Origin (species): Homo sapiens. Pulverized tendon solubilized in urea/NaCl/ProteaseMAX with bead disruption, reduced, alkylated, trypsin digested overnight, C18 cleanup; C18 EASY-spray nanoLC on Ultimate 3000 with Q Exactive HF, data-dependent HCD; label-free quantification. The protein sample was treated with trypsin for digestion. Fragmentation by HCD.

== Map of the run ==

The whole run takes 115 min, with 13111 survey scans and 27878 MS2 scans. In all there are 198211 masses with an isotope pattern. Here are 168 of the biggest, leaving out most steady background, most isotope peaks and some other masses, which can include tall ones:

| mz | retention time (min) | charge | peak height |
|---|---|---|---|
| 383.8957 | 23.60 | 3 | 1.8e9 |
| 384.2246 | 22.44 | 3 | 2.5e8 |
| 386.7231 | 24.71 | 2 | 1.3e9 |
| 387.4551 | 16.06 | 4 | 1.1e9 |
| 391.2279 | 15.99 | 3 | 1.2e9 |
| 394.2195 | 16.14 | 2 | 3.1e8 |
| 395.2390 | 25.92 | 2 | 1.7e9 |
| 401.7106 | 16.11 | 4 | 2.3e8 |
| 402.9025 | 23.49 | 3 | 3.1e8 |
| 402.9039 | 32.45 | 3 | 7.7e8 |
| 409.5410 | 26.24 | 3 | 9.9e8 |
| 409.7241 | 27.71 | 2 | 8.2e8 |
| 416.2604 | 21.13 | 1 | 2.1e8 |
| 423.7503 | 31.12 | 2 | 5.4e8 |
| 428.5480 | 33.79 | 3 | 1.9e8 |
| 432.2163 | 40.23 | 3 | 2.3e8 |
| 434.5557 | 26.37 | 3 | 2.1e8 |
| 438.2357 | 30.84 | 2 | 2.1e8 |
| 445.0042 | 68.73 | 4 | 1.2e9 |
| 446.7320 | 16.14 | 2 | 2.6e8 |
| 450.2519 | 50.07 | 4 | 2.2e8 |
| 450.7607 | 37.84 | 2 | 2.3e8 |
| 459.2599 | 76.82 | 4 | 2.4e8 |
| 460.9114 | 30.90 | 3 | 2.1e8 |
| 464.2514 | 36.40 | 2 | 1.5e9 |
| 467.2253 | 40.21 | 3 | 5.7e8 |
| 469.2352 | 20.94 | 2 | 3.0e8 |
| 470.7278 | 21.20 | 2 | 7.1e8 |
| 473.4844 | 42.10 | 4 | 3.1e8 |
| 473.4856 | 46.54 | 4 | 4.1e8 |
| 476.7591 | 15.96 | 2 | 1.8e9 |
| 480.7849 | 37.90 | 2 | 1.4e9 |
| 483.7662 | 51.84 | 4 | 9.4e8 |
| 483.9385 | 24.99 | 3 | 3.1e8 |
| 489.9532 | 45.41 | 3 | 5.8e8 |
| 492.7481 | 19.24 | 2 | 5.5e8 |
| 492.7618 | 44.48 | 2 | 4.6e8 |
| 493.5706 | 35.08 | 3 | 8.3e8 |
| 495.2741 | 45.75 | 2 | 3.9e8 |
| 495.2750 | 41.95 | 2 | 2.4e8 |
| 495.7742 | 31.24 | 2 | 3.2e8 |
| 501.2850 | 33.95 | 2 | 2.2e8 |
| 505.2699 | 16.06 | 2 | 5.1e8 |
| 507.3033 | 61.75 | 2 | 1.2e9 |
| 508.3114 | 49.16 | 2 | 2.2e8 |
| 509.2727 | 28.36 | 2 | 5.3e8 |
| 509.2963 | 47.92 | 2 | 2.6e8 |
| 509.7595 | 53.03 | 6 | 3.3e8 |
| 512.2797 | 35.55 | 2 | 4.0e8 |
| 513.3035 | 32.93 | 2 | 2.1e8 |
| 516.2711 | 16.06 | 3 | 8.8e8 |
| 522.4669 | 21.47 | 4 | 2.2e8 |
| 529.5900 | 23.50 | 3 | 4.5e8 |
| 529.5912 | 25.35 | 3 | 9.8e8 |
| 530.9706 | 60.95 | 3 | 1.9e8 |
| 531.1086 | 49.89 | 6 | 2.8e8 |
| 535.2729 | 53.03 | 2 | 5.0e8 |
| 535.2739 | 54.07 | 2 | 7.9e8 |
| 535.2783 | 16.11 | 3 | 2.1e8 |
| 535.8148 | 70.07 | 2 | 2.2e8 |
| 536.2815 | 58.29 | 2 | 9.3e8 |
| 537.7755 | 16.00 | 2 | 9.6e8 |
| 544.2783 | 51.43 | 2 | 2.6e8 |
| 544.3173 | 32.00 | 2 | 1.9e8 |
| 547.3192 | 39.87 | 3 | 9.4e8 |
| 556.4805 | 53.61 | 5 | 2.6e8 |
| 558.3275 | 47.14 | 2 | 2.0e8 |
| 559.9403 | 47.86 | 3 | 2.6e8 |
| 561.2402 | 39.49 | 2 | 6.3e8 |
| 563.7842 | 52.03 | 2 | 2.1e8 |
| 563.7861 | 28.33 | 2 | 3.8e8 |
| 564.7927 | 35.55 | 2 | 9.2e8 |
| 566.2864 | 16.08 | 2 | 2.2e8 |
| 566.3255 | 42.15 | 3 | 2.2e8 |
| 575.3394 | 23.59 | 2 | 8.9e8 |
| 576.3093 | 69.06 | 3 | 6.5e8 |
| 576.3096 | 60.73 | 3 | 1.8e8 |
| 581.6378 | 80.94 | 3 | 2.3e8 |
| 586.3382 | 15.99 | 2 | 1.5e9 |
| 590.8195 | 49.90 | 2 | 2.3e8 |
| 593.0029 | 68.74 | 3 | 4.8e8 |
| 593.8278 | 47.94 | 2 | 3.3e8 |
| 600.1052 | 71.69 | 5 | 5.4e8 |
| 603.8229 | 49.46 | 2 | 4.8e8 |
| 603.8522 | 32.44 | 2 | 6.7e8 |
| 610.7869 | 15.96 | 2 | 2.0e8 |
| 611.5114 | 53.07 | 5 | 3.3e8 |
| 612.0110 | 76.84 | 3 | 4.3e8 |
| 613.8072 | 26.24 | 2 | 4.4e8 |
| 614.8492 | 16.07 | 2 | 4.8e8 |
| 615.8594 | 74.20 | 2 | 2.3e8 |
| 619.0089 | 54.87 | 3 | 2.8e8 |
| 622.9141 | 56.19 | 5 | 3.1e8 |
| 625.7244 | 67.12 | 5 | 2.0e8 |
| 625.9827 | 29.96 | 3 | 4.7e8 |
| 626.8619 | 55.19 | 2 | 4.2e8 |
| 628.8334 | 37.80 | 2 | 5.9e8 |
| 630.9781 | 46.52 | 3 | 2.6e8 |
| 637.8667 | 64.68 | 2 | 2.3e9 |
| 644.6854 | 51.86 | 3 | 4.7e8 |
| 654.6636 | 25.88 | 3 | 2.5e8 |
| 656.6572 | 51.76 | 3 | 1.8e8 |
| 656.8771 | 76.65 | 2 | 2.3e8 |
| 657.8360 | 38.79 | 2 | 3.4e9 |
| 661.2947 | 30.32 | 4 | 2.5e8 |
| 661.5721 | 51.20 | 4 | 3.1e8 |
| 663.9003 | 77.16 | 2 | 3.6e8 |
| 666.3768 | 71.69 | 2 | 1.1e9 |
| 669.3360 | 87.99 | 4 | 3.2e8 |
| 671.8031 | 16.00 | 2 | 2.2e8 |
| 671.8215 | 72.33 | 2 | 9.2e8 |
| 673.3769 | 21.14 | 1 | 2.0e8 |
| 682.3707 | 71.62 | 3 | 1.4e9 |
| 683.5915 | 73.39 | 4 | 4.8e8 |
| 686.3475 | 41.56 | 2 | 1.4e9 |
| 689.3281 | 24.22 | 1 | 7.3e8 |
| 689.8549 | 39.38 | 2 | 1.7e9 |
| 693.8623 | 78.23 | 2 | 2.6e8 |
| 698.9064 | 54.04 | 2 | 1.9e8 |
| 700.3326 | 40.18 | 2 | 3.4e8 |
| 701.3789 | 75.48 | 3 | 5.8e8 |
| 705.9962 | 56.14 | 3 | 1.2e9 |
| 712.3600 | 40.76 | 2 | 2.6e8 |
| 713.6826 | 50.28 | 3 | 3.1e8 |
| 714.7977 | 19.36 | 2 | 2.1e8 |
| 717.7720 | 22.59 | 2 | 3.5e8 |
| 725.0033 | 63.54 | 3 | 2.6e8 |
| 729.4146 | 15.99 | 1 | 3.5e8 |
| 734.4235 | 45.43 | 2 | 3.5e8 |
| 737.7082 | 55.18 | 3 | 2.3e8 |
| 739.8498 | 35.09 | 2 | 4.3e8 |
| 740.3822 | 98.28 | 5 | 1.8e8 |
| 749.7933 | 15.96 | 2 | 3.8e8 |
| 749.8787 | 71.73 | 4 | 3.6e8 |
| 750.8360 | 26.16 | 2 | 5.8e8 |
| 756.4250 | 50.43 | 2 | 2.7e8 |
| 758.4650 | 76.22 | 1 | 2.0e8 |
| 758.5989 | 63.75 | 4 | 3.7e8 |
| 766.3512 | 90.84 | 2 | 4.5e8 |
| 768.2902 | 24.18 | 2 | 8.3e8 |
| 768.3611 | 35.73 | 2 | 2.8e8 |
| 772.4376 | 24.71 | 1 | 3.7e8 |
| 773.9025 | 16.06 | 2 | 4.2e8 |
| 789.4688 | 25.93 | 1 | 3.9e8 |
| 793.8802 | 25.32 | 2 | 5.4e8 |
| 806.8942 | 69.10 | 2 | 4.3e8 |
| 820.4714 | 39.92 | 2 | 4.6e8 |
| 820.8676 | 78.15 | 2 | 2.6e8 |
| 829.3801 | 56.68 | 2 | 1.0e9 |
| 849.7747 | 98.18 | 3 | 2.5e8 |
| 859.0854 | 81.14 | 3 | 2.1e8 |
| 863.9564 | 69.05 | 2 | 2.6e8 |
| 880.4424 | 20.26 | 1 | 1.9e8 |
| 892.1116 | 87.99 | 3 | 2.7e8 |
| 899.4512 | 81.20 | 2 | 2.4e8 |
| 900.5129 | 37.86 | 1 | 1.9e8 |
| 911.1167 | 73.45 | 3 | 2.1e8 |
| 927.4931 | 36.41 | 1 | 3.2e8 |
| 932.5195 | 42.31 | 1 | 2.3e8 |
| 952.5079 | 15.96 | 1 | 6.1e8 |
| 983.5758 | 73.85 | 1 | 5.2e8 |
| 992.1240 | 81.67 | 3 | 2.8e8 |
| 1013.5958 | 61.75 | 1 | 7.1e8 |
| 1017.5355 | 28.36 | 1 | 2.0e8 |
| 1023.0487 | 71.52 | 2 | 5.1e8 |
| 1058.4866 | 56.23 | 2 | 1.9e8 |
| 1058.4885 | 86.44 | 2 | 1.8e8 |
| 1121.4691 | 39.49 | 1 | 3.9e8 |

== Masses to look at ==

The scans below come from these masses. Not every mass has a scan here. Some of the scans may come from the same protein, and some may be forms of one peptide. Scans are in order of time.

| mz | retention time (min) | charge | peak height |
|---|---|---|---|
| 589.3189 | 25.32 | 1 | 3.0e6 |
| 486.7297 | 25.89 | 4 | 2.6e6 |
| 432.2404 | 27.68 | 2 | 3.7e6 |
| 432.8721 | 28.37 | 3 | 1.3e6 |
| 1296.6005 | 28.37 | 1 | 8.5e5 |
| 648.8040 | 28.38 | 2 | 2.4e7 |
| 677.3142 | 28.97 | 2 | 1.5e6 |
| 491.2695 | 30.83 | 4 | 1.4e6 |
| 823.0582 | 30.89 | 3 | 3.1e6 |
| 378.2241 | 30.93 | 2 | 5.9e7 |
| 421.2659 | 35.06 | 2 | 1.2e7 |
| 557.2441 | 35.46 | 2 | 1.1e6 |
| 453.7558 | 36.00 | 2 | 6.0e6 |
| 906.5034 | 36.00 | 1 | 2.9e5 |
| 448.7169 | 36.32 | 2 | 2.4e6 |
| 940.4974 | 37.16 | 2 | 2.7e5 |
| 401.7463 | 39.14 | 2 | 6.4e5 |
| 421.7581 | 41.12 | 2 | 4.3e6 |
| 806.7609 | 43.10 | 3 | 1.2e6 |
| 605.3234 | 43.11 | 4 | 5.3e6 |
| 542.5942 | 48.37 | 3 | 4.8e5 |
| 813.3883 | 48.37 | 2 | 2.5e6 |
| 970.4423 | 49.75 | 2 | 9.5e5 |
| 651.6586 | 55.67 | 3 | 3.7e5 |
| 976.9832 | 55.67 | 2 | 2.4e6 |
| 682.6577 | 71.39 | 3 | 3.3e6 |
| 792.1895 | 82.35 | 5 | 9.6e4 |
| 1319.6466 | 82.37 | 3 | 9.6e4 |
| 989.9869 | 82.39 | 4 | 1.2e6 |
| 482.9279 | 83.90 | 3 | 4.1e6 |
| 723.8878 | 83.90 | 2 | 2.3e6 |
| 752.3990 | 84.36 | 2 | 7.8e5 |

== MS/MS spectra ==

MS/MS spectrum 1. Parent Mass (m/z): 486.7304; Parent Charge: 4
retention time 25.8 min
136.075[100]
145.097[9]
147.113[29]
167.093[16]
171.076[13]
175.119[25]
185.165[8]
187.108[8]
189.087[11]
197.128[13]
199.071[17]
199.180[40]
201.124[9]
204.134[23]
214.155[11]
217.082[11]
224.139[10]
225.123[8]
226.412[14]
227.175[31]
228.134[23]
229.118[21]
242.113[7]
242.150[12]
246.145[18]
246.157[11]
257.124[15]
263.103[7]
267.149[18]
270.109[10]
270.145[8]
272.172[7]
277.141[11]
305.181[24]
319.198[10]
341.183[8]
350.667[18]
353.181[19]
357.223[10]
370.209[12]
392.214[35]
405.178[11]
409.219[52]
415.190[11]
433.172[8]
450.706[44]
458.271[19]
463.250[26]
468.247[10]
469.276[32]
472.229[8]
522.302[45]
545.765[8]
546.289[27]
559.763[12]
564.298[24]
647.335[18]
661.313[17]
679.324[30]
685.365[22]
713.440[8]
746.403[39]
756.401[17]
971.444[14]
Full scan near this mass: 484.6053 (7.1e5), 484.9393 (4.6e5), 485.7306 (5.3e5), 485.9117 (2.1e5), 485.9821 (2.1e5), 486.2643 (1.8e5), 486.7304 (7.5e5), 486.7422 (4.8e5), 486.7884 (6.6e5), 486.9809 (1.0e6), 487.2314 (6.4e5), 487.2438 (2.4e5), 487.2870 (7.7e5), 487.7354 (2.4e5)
Proposed peptide: [+57.0215]-HRHPDEAAFFDTASTGK - 30%; else HRH[+57.0215]PDEAAFFDTASTGK - 25%; else H[+57.0215]RHPDEAAFFDTASTGK - 10%; else HRHPD[+57.0215]EAAFFDTASTGK - 5%
The site of the modification is ambiguous.
Annotated peaks (first sequence): y1 (147.11), a1 (167.09), y2-17 (187.11), y2 (204.13), y3 (305.18), b5^2 (350.67), y4 (392.21), b6^2 (415.19), b7^2 (450.71), y5 (463.25), y6-18 (546.29), b9^2 (559.76), y6 (564.30), y7-18 (661.31), y7 (679.32), b8 (971.44)

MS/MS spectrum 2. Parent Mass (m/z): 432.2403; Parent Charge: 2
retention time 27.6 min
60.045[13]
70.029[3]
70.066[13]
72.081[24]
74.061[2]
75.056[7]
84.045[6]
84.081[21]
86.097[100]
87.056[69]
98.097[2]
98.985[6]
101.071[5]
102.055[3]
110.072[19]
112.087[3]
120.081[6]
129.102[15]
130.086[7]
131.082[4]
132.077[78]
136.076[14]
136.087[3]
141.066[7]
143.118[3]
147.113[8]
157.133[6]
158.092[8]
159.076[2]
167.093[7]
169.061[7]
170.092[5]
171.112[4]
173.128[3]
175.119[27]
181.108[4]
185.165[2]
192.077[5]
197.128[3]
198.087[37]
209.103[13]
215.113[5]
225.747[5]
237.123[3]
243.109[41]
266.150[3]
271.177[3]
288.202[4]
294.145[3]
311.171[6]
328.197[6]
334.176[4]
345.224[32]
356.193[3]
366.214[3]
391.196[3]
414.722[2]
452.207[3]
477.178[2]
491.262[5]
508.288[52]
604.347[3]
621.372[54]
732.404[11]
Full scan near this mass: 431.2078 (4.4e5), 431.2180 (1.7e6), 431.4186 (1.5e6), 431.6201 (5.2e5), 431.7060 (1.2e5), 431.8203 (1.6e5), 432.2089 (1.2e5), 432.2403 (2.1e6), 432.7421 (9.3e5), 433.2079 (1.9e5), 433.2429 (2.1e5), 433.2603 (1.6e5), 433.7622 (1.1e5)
Proposed peptide: [+57.0215]-GQLYGLR - 75%
Annotated peaks: Q-17 immonium (84.05), L/I immonium (86.10), a1 (87.06), Q immonium (101.07), R-17 immonium (112.09), Y immonium (136.08), int(GL-28) (143.12), y1-17 (158.09), int(GL) (171.11), y1 (175.12), a2 (215.11), b2 (243.11), y2-17 (271.18), y2 (288.20), a3 (328.20), int(LYG) (334.18), y3 (345.22), b3 (356.19), y4-17 (491.26), y4 (508.29), y5-17 (604.35), y5 (621.37), y6-17 (732.40)

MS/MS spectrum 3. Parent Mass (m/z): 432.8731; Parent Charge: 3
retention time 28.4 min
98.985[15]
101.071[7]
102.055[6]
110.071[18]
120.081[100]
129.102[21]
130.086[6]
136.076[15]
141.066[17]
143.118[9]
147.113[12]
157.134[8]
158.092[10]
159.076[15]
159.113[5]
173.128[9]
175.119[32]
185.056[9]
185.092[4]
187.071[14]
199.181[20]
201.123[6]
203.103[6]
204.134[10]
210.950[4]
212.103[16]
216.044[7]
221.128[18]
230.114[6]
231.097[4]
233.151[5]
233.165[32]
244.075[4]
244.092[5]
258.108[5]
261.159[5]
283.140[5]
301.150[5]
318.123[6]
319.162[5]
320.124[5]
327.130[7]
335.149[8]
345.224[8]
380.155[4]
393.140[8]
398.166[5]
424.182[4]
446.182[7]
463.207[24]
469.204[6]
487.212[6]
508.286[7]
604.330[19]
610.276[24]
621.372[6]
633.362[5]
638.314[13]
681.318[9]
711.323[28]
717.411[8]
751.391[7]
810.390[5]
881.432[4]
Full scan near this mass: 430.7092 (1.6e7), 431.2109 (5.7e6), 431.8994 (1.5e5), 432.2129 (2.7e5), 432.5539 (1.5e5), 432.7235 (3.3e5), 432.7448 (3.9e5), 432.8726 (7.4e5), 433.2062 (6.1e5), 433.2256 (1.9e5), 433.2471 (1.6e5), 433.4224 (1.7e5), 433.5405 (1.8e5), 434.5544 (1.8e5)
Proposed peptide: ADAGTAVTFQC[+57.0215]R - 99%
Annotated peaks: Q immonium (101.07), F immonium (120.08), y1-17 (158.09), a2 (159.08), int(VT-28) (173.13), y1 (175.12), b2 (187.07), int(VT) (201.12), a3 (230.11), int(DAG) (244.09), b3 (258.11), int(AGTA) (301.15), y2-17 (318.12), y2 (335.15), b5-18 (398.17), y3-17 (446.18), y3 (463.21), b6-18 (469.20), b6 (487.21), y4 (610.28), y5 (711.32), y6 (810.39), y7 (881.43)

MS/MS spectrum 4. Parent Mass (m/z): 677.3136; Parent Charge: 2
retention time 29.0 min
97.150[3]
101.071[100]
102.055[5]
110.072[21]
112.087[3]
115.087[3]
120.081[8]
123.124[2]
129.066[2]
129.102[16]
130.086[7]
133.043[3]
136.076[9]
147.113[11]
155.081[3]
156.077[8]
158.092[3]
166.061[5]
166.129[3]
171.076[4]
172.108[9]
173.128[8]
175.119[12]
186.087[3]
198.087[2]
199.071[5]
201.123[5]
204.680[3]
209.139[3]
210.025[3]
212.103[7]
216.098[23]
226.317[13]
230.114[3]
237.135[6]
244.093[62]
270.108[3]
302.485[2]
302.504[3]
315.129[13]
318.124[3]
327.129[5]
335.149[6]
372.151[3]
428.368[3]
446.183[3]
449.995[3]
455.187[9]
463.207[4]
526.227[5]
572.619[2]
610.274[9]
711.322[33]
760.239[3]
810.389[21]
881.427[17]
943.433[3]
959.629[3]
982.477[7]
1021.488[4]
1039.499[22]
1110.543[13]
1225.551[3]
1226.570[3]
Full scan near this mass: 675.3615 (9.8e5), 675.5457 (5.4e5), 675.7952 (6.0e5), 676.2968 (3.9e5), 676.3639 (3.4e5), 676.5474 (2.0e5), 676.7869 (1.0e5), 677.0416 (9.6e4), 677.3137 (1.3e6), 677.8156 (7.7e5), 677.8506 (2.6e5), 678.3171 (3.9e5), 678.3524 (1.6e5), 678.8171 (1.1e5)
Relative to scan 3, the neutral mass is about 57.02 Da heavier. Recurring here: scan 3's y1, y2, y3, y4, y5, y6 and y7. Moved by the same mass: that scan's b2 to 244.09, b3 to 315.13.
Proposed peptide: [+57.0215]-ADAGTAVTFQC[+57.0215]R - 85%
Annotated peaks: a1 (101.07), R-17 immonium (112.09), F immonium (120.08), b1 (129.07), C(cam) immonium (133.04), y1-17 (158.09), int(VT-28) (173.13), y1 (175.12), int(VT) (201.12), int(AGT-18) (212.10), a2 (216.10), int(AGT) (230.11), b2 (244.09), b3 (315.13), y2-17 (318.12), y2 (335.15), b4 (372.15), y3-17 (446.18), b5-18 (455.19), y3 (463.21), b6-18 (526.23), y4 (610.27), y5 (711.32), y6 (810.39), y7 (881.43), y8 (982.48), y9-18 (1021.49), y9 (1039.50), y10 (1110.54), y11 (1225.55)

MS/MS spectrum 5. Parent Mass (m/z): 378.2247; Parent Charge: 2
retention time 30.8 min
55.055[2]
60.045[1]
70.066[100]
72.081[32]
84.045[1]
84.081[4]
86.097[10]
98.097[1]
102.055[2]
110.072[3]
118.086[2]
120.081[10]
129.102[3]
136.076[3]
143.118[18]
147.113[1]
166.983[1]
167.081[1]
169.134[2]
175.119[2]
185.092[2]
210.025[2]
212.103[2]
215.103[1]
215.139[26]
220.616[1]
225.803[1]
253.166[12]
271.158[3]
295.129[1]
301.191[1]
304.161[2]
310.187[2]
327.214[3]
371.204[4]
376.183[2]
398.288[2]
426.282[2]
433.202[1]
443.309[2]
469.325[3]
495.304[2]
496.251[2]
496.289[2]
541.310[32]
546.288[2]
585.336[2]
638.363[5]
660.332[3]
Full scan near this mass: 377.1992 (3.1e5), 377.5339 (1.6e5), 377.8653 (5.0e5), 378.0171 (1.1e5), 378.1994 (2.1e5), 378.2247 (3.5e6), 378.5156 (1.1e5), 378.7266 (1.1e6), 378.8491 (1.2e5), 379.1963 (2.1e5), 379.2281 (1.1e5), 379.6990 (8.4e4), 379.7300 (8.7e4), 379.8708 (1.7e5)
Proposed peptide: LTLGHSK - 65%
Annotated peaks: S immonium (60.05), K-17 immonium (84.08), L/I immonium (86.10), H immonium (110.07), y1-18 (129.10), y1 (147.11), b2 (215.14), y5^2 (271.16), y3 (371.20), y5 (541.31)

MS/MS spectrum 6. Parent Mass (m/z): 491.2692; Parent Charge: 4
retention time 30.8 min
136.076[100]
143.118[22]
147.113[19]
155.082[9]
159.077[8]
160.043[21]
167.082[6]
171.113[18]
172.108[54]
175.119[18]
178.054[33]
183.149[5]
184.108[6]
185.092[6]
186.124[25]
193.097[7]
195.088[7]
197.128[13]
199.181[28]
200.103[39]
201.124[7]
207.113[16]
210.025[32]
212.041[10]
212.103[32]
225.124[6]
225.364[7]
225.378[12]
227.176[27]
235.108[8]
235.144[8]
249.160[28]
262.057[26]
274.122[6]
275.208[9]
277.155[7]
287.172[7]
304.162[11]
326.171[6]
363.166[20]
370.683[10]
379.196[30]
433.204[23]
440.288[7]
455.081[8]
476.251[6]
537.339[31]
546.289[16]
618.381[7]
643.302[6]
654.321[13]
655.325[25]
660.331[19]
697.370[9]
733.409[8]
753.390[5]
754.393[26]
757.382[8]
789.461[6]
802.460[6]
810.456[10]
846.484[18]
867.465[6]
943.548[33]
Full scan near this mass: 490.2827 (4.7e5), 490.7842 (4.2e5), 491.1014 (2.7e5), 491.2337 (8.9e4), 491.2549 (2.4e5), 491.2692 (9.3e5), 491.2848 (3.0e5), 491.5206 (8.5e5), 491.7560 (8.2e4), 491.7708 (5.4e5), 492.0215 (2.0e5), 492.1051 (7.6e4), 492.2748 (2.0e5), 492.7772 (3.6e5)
Proposed peptide: [+57.0215]-AAYLQETGKPLDETLKK - 75%
Annotated peaks: Y immonium (136.08), y1 (147.11), a2 (172.11), b2 (200.10), y2 (275.21), int(TGK) (287.17), int(PLD) (326.17), b3 (363.17), b4 (476.25), y5 (618.38), y6 (733.41), y8 (943.55)

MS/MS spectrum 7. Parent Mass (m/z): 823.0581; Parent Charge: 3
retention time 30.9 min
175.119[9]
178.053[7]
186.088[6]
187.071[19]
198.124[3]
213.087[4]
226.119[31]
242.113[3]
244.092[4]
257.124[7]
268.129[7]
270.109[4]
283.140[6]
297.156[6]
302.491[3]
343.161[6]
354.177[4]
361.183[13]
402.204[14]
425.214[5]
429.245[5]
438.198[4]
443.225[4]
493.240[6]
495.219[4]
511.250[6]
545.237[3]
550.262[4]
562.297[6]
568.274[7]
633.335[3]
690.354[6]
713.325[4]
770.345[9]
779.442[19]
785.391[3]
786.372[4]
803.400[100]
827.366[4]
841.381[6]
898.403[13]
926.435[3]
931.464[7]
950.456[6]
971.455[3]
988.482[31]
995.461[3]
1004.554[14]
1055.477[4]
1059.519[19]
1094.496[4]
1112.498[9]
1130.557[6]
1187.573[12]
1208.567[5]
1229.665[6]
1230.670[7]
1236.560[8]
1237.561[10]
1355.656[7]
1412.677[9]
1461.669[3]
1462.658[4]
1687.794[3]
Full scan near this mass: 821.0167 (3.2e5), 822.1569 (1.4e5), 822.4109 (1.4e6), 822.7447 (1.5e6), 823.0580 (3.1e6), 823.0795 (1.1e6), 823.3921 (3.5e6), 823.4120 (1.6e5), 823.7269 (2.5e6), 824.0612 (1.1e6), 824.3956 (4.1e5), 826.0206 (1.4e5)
Proposed peptide: no peptide assigned

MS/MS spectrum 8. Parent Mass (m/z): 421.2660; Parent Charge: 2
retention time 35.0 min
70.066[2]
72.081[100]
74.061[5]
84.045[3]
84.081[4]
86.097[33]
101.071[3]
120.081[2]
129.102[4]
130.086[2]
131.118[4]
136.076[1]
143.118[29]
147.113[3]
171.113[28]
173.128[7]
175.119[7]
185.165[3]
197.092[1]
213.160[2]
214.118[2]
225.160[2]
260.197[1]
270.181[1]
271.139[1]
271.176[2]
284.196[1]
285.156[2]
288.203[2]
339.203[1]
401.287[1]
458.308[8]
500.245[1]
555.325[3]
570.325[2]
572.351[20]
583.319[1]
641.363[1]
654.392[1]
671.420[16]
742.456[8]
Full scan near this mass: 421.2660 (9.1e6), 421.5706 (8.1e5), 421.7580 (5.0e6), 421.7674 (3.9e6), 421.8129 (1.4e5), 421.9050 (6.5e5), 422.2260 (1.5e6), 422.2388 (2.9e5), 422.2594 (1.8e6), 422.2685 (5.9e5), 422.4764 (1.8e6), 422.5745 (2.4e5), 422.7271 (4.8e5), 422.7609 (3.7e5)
Proposed peptide: VAVNGLLR - 99%
Annotated peaks: V immonium (72.08), L/I immonium (86.10), a2 (143.12), b2 (171.11), y1 (175.12), int(VN) (214.12), b3 (270.18), int(VNG) (271.14), y2-17 (271.18), int(GLL) (284.20), int(AVN) (285.16), y2 (288.20), y3 (401.29), y4 (458.31), y5-17 (555.33), y5 (572.35), y6-17 (654.39), y6 (671.42), y7 (742.46)

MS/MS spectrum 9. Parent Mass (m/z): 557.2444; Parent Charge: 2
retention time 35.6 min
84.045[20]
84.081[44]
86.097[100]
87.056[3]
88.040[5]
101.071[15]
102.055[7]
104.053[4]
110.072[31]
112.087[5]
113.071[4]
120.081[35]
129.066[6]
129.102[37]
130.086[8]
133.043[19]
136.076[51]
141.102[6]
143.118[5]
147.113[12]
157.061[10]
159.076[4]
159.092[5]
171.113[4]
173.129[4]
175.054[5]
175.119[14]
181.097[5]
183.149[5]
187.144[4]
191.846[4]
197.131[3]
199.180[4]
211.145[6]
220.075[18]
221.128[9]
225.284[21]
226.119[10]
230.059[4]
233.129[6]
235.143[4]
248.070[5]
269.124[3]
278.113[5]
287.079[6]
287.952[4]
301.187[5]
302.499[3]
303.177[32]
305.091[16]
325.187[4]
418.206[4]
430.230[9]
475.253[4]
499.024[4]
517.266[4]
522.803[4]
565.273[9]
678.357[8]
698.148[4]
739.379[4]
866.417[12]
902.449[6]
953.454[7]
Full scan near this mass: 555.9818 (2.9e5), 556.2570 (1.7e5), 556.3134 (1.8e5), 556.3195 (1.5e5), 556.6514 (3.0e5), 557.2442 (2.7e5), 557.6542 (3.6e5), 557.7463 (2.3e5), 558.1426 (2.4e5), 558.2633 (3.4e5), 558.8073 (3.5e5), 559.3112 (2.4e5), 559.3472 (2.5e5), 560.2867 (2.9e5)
Proposed peptide: C[+57.0215]SGMLFDQR - 99%
Annotated peaks: Q-17 immonium (84.05), L/I immonium (86.10), D immonium (88.04), Q immonium (101.07), M immonium (104.05), R-17 immonium (112.09), F immonium (120.08), a1 (133.04), y1 (175.12), a2 (220.08), b2-18 (230.06), b2 (248.07), b3-18 (287.08), y2 (303.18), b3 (305.09), y3 (418.21), y4 (565.27), y5 (678.36), y7 (866.42), y8 (953.45)

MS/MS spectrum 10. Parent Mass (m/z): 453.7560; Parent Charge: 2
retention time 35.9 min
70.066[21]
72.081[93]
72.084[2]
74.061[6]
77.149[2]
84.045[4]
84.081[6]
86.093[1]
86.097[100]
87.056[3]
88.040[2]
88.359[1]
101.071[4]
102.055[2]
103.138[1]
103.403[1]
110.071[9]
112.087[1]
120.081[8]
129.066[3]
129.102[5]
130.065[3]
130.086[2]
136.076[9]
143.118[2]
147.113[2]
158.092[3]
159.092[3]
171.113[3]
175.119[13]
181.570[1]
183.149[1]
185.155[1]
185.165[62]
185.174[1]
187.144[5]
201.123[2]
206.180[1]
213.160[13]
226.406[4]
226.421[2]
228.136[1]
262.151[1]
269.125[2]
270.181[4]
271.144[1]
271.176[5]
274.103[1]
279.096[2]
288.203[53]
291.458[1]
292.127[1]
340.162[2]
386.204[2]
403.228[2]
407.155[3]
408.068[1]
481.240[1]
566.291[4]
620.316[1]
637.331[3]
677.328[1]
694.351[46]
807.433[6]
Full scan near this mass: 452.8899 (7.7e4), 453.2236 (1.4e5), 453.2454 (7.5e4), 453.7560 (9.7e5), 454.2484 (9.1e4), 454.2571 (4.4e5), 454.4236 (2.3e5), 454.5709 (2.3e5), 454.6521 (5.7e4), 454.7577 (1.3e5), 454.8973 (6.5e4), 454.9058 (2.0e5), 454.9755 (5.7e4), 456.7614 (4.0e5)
Proposed peptide: VLGAYDLR - 99%
Annotated peaks: V immonium (72.08), L/I immonium (86.10), D immonium (88.04), int(GA-28) (101.07), R-17 immonium (112.09), int(GA) (129.07), Y immonium (136.08), int(LG-28) (143.12), y1-17 (158.09), int(LG) (171.11), y1 (175.12), a2 (185.17), b2 (213.16), b3 (270.18), y2-17 (271.18), int(YD) (279.10), y2 (288.20), int(GAY) (292.13), y3-17 (386.20), y3 (403.23), int(GAYD) (407.16), y4 (566.29), y5 (637.33), y6-17 (677.33), y6 (694.35), y7 (807.43)

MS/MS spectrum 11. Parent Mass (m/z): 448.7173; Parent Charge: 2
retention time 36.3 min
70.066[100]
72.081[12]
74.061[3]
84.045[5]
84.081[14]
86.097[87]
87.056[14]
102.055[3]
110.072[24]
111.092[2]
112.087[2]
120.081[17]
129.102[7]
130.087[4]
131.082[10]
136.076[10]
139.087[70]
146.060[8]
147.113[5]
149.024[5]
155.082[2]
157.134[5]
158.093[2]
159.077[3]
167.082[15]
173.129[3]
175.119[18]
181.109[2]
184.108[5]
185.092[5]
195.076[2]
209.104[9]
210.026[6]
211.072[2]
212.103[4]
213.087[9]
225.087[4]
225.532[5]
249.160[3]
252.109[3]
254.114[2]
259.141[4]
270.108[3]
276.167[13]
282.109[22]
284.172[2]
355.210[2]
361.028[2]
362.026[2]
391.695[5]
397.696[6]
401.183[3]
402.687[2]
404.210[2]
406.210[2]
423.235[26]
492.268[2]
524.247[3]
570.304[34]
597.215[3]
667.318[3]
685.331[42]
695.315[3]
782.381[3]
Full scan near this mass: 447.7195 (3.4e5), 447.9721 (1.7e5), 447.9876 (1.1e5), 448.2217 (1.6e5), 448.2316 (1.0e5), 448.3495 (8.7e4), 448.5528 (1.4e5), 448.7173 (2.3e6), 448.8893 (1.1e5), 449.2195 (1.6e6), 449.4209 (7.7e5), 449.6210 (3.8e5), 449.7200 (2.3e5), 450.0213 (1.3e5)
Proposed peptide: [+57.0215]-GPDFFTR - 80%
Annotated peaks: P immonium (70.07), T immonium (74.06), a1 (87.06), R-17 immonium (112.09), F immonium (120.08), y1-17 (158.09), y1 (175.12), a2 (184.11), int(PD-28) (185.09), b2 (212.10), int(PD) (213.09), y2-17 (259.14), y2 (276.17), y6^2 (391.70), y3-17 (406.21), y3 (423.24), y4 (570.30), y5-18 (667.32), y5 (685.33), y6 (782.38)

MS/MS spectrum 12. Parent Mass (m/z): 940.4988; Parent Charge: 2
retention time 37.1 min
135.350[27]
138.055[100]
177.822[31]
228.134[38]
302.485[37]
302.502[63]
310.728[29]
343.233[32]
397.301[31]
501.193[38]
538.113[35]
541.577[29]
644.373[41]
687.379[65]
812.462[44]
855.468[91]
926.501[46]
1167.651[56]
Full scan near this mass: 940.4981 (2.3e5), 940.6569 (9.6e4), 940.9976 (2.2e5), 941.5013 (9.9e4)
Proposed peptide: INQEEVGLAAPAPTARN[+0.9840]K - 80%
Annotated peaks: b2 (228.13), int(NQEE) (501.19), y6 (687.38), y8 (855.47), y9 (926.50), y12 (1167.65)

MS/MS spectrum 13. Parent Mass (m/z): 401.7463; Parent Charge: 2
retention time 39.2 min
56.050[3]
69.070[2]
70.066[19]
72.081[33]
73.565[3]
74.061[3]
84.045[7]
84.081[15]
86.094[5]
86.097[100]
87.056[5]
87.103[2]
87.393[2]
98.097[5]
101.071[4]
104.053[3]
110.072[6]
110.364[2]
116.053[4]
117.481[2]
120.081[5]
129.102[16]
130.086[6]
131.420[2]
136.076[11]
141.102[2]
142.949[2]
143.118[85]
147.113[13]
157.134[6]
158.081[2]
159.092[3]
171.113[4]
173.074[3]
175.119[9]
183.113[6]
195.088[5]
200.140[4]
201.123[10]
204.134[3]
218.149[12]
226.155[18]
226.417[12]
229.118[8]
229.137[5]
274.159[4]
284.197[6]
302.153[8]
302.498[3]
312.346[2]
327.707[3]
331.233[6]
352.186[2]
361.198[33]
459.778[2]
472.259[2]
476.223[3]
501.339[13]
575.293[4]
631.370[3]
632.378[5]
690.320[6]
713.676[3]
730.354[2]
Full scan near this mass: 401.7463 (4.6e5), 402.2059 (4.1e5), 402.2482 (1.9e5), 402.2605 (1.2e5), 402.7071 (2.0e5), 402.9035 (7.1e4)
Proposed peptide: [+57.0215]-LMVALAK - 90%
Annotated peaks: V immonium (72.08), K-17 immonium (84.08), L/I immonium (86.10), M immonium (104.05), y1-18 (129.10), y1-17 (130.09), a1 (143.12), y1 (147.11), b1 (171.11), y2-18 (200.14), y2-17 (201.12), y2 (218.15), a2 (274.16), int(VAL) (284.20), b2 (302.15), y3 (331.23), b4 (472.26), y5 (501.34), y6 (632.38)

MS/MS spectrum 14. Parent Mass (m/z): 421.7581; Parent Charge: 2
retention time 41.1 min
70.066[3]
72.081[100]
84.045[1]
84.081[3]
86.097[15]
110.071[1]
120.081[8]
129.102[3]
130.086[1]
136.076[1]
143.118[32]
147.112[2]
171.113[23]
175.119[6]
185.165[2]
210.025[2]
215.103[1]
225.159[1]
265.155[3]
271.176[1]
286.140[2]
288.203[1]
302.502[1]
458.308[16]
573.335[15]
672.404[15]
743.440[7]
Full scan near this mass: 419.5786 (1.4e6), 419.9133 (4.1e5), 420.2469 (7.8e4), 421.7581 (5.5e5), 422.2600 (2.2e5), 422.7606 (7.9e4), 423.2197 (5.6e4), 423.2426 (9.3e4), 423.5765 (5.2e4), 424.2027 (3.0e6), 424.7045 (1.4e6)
Against scan 8, the neutral mass is about 0.98 Da heavier. Shared peaks include scan 8's b2, y1, y2 and y4. Shifted by that mass: that scan's y5 to 573.34, y6 to 672.40, y7 to 743.44.
Proposed peptide: VAVN[+0.9840]GLLR - 99%
Annotated peaks: V immonium (72.08), L/I immonium (86.10), a2 (143.12), b2 (171.11), y1 (175.12), int(VN[+0.9840]) (215.10), y2-17 (271.18), int(AVN[+0.9840]) (286.14), y2 (288.20), y4 (458.31), y5 (573.34), y6 (672.40), y7 (743.44)

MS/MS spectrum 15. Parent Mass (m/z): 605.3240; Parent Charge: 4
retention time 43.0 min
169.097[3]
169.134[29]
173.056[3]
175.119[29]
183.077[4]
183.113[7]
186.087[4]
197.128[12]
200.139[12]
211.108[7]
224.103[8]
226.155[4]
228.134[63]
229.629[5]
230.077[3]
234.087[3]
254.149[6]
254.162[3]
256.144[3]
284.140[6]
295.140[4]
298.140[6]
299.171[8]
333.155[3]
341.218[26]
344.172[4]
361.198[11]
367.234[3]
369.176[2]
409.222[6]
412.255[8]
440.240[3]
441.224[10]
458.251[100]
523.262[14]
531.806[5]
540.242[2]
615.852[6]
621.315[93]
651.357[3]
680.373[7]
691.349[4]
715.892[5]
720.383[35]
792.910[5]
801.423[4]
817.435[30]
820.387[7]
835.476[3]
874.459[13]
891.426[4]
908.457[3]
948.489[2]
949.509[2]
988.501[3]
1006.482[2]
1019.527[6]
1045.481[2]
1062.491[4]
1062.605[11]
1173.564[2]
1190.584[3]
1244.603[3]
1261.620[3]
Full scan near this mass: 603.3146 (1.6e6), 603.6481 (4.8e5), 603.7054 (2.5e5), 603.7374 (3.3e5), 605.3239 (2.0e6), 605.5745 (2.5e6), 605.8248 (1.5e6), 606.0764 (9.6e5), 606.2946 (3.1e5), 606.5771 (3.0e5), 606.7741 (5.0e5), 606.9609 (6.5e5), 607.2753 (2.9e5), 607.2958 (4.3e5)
Proposed peptide: INLAKPRPGDPAEANGPVYPWR - 99%
Annotated peaks: int(PA) (169.10), int(PV-28) (169.13), int(GD) (173.06), y1 (175.12), int(AN) (186.09), int(PV) (197.13), a2 (200.14), b2-17 (211.11), int(KP) (226.16), b2 (228.13), y3^2 (229.63), int(GPV) (254.15), int(PR) (254.16), int(PW-28) (256.14), int(PW) (284.14), int(PAE) (298.14), int(NLA) (299.17), b3 (341.22), y2-17 (344.17), y2 (361.20), int(PAEA) (369.18), y6^2 (409.22), b4 (412.26), y3-18 (440.24), y3-17 (441.22), y3 (458.25), int(PRPGD) (523.26), b10^2 (531.81), int(PAEANG) (540.24), b12^2 (615.85), y4 (621.32), b13^2 (680.37), b14^2 (715.89), y5 (720.38), b16-17^2 (792.91), b16^2 (801.42), y6 (817.44), y7 (874.46), y8 (988.50), b10 (1062.61)

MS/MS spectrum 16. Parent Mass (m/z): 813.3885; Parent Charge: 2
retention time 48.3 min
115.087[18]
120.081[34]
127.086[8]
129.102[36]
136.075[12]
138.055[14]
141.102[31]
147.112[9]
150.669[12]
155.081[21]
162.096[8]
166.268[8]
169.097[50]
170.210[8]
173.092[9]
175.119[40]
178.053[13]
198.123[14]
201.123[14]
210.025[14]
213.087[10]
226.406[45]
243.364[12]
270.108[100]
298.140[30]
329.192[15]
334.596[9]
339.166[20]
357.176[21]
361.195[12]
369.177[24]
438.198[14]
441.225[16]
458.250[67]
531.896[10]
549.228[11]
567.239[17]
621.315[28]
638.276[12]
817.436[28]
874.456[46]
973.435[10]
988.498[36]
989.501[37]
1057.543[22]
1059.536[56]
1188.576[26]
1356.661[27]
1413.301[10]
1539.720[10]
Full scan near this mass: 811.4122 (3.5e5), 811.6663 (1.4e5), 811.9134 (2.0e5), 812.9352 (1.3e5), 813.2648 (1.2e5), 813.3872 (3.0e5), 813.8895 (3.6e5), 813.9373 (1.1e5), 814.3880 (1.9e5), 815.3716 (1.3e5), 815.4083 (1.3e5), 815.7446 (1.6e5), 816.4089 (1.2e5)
Against scan 15, the neutral mass is about 792.50 Da lighter. Shared peaks include scan 15's y1, y2, y3, y4, y6, y7 and y8. Shifted by that mass: scan 15's b10 to 270.11 (b3 here).
Proposed peptide: PGDPAEANGPVYPWR - 99%
Annotated peaks: a2 (127.09), Y immonium (136.08), int(PA-28) (141.10), b2 (155.08), int(PA) (169.10), y1 (175.12), int(DP) (213.09), b3 (270.11), int(PAE) (298.14), y2 (361.20), int(PAEA) (369.18), b5 (438.20), y3-17 (441.23), y3 (458.25), b6-18 (549.23), b6 (567.24), y4 (621.32), b7 (638.28), y6 (817.44), y7 (874.46), y8 (988.50), y8 iso1 (989.50), y9 (1059.54), y10 (1188.58), y12 (1356.66)

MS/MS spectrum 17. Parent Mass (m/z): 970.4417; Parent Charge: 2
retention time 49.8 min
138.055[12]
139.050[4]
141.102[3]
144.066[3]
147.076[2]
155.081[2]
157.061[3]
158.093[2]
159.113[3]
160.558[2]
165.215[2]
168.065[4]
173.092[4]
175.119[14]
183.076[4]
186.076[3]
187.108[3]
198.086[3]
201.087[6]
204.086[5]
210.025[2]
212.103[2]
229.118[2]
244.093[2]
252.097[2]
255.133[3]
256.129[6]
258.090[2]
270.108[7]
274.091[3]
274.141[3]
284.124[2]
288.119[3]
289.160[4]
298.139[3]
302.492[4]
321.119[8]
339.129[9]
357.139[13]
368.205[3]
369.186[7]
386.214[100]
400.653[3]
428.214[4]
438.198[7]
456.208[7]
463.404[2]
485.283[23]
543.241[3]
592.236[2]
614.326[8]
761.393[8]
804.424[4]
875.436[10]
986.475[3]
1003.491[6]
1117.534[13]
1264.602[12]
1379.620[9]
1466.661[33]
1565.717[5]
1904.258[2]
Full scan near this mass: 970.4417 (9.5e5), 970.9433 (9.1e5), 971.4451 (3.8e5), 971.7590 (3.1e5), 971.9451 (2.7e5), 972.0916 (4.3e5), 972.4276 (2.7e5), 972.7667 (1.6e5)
Proposed peptide: EASSVSDFNQNFEVPNR - 99%
Annotated peaks: y1-17 (158.09), int(SV-28) (159.11), a2 (173.09), y1 (175.12), b2-18 (183.08), int(SV) (187.11), b2 (201.09), int(PN) (212.10), int(EV) (229.12), int(SSV-18) (256.13), b3-18 (270.11), int(SSV) (274.14), b3 (288.12), y2 (289.16), b4-18 (357.14), y3-18 (368.21), y3-17 (369.19), y3 (386.21), b5-18 (456.21), y4 (485.28), b6-18 (543.24), y5 (614.33), y6 (761.39), y7 (875.44), y8-17 (986.48), y8 (1003.49), y9 (1117.53), y10 (1264.60), y11 (1379.62), y12 (1466.66)

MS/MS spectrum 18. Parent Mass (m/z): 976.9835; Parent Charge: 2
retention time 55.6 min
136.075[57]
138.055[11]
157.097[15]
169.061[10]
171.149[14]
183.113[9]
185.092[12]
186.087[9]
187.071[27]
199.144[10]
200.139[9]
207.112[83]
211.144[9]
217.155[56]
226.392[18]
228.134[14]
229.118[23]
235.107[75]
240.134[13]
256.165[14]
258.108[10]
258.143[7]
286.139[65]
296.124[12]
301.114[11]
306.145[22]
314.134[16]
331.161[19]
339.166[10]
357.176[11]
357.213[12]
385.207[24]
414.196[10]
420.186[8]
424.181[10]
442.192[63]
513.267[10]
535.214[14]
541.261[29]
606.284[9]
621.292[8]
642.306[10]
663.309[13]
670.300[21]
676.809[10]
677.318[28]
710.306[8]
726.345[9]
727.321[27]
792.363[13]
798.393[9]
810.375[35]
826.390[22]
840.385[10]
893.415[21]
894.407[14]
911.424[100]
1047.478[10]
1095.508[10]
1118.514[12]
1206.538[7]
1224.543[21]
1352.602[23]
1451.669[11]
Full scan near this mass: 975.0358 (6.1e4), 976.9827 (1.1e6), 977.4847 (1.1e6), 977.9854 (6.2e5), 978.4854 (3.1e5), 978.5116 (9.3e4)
Proposed peptide: AYANDKFTPSEQVEGVVV - 99%
Annotated peaks: Y immonium (136.08), int(GV) (157.10), int(EG-18) (169.06), int(PS) (185.09), int(AN) (186.09), int(EG) (187.07), y2-18 (199.14), int(QV-28) (200.14), a2 (207.11), y2 (217.16), int(QV) (228.13), int(VE) (229.12), b2 (235.11), int(GVV) (256.17), int(EQ) (258.11), int(TPS) (286.14), int(PSE-18) (296.12), int(AND) (301.11), b3 (306.15), int(PSE) (314.13), int(EQV-18) (339.17), int(EQV) (357.18), int(VEGV) (385.21), int(QVEG) (414.20), b4 (420.19), int(PSEQ) (442.19), b5 (535.21), int(PSEQV) (541.26), b6 (663.31), int(PSEQVE) (670.30), b12^2 (676.81), b13^2 (726.35), b7-18 (792.36), b7 (810.38), b8-18 (893.42), b8 (911.42), b10 (1095.51), b11-18 (1206.54), b11 (1224.54), b12 (1352.60), b13 (1451.67)

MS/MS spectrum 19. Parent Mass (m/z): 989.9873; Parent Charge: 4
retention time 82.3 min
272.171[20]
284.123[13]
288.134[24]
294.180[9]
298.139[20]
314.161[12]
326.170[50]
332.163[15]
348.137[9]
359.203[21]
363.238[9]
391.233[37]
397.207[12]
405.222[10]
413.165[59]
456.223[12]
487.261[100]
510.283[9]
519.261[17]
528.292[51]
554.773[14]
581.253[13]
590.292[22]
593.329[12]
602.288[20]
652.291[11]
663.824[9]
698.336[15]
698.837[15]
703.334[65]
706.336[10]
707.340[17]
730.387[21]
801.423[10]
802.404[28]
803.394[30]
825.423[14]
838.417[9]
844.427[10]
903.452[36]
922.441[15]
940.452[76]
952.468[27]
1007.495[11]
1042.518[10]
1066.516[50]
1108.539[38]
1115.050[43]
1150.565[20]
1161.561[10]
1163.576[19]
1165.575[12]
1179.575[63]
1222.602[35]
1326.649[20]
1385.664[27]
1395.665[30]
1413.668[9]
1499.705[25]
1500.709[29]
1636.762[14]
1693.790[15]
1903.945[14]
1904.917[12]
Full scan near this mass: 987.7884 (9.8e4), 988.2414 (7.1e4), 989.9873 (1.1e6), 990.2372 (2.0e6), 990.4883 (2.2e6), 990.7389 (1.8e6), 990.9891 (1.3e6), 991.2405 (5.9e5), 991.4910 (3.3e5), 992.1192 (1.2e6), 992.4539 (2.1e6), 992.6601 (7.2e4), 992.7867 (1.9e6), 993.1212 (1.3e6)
Proposed peptide: HPPPVPAEDPAAFSMLAPLDPLGHNYGVYTVTDQSPR - 99%
Annotated peaks: y2 (272.17), int(DPA) (284.12), int(PPV) (294.18), int(PAE) (298.14), b3-18 (314.16), int(PLD) (326.17), int(SML) (332.16), y3 (359.20), int(PPPV) (391.23), int(VPAE) (397.21), int(PLGH) (405.22), int(PAED) (413.17), y4 (487.26), b5-18 (510.28), b10^2 (519.26), b5 (528.29), b11^2 (554.77), int(PAEDPA) (581.25), b12^2 (590.29), int(PLDPLG) (593.33), y5 (602.29), b13^2 (663.82), b14-18^2 (698.34), b14-18^2 iso1 (698.84), y6 (703.33), b14^2 (707.34), y7 (802.40), b8 (825.42), y8 (903.45), b9-18 (922.44), b9 (940.45), y17^2 (952.47), y9 (1066.52), b11 (1108.54), y20^2 (1115.05), y21^2 (1150.57), b12-18 (1161.56), y10 (1165.58), b12 (1179.58), y11 (1222.60), b13 (1326.65), y12 (1385.66), b14-18 (1395.67), b14 (1413.67), y13 (1499.71), y13 iso1 (1500.71), y14 (1636.76), y15 (1693.79)

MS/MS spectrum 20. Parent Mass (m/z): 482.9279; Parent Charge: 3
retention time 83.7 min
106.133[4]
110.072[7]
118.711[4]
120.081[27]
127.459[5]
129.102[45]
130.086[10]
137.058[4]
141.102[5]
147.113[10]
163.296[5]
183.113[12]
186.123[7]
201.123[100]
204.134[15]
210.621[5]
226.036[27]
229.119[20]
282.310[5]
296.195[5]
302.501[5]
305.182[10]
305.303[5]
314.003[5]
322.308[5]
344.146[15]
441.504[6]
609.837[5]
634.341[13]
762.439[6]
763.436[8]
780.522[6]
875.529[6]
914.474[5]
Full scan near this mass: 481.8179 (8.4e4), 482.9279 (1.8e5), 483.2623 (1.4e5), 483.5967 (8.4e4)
Proposed peptide: DLLDDLKSELTGK - 99%
Annotated peaks: y1-18 (129.10), y1-17 (130.09), y1 (147.11), y2-18 (186.12), a2 (201.12), y2 (204.13), b2 (229.12), y3 (305.18), int(LDD) (344.15), y11^2 (609.84), y6 (634.34), y7 (762.44), y8 (875.53)

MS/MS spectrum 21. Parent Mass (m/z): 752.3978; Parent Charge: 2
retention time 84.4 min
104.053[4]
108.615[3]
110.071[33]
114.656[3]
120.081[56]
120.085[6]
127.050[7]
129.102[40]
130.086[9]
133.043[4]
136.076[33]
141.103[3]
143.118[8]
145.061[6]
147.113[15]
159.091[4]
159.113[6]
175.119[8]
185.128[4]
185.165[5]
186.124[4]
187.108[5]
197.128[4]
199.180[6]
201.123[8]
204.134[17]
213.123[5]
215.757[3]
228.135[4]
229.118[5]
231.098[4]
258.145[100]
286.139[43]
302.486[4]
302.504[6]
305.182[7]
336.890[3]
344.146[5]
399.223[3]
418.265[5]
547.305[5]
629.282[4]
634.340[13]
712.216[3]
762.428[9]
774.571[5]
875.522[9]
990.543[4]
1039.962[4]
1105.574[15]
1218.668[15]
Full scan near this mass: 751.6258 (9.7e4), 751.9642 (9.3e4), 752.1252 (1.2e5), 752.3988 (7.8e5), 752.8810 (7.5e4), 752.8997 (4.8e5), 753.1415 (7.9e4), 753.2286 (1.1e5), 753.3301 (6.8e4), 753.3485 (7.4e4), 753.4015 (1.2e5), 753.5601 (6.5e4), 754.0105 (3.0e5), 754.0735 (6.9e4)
Against scan 20, the neutral mass is about 57.02 Da heavier. Recurring here: that scan's y1, y2, y3, y6, y7 and y8. Shifted by that mass: that scan's b2 to 286.14.
Proposed peptide: [+57.0215]-DLLDDLKSELTGK - 60%; else D[+57.0215]LLDDLKSELTGK - 10%
The site of the modification is ambiguous.
Annotated peaks (first sequence): y1-18 (129.10), y1-17 (130.09), a1 (145.06), y1 (147.11), y2-18 (186.12), y2-17 (187.11), int(LD-28) (201.12), y2 (204.13), int(LD) (229.12), a2 (258.15), b2 (286.14), y3 (305.18), int(LDD) (344.15), b3 (399.22), y4 (418.27), y5 (547.31), b5 (629.28), y6 (634.34), y7 (762.43), y8 (875.52), y9 (990.54), y10 (1105.57), y11 (1218.67)

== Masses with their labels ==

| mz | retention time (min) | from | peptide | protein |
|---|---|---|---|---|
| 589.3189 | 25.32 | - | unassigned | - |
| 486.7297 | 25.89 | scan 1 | [+57.0215]-HRHPDEAAFFDTASTGK (only a guess) | FGA, if the peptide is right |
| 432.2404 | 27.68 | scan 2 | [+57.0215]-GQLYGLR (uncertain) | CILP2, if the peptide is right |
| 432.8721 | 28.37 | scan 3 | ADAGTAVTFQC[+57.0215]R | CILP2 |
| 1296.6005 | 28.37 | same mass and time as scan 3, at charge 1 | ADAGTAVTFQC[+57.0215]R | CILP2 |
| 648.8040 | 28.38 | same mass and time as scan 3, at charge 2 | ADAGTAVTFQC[+57.0215]R | CILP2 |
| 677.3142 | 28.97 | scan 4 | [+57.0215]-ADAGTAVTFQC[+57.0215]R | CILP2 |
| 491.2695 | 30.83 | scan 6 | [+57.0215]-AAYLQETGKPLDETLKK (uncertain) | ANXA1, if the peptide is right |
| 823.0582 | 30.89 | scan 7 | unassigned | - |
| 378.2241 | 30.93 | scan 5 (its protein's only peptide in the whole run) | LTLGHSK (uncertain) | FAM83C, if the peptide is right (rests on one peptide) |
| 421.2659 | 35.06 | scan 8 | VAVNGLLR | CILP2 |
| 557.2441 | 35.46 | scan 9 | C[+57.0215]SGMLFDQR | CILP2 |
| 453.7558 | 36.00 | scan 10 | VLGAYDLR | AZU1 |
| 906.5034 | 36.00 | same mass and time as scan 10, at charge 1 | VLGAYDLR | AZU1 |
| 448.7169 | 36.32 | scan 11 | [+57.0215]-GPDFFTR (uncertain) | AZU1, if the peptide is right |
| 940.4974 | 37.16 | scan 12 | INQEEVGLAAPAPTARN[+0.9840]K (uncertain) | MNDA, if the peptide is right |
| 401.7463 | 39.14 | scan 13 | [+57.0215]-LMVALAK | ANXA2 (or a close relative) |
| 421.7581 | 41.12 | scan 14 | VAVN[+0.9840]GLLR | CILP2 |
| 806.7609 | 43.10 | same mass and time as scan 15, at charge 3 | INLAKPRPGDPAEANGPVYPWR | CILP2 |
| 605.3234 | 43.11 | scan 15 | INLAKPRPGDPAEANGPVYPWR | CILP2 |
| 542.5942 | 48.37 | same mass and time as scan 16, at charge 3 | PGDPAEANGPVYPWR | CILP2 |
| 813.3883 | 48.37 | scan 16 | PGDPAEANGPVYPWR | CILP2 |
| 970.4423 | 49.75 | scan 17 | EASSVSDFNQNFEVPNR | MNDA |
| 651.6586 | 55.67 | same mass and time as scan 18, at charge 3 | AYANDKFTPSEQVEGVVV | CILP2 |
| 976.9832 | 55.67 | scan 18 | AYANDKFTPSEQVEGVVV | CILP2 |
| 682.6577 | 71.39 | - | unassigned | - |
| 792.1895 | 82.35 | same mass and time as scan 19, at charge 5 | HPPPVPAEDPAAFSMLAPLDPLGHNYGVYTVTDQSPR | CILP2 |
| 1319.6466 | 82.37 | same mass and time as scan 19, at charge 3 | HPPPVPAEDPAAFSMLAPLDPLGHNYGVYTVTDQSPR | CILP2 |
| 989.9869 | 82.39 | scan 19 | HPPPVPAEDPAAFSMLAPLDPLGHNYGVYTVTDQSPR | CILP2 |
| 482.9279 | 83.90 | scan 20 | DLLDDLKSELTGK | ANXA5 |
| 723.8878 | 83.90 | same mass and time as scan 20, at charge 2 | DLLDDLKSELTGK | ANXA5 |
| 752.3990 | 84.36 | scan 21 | [+57.0215]-DLLDDLKSELTGK (uncertain) | ANXA5, if the peptide is right |

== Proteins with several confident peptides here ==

- Scans 3, 4, 8, 9, 14, 15, 16, 18 and 19: 7 peptides of Cartilage intermediate layer protein 2 (CILP2, Q8IUL8). These scans cover residues 743-760, 861-882, 995-1003, 1021-1028, 1034-1070 and 1094-1105 of its 1156 residues. Scan 2 may belong here too.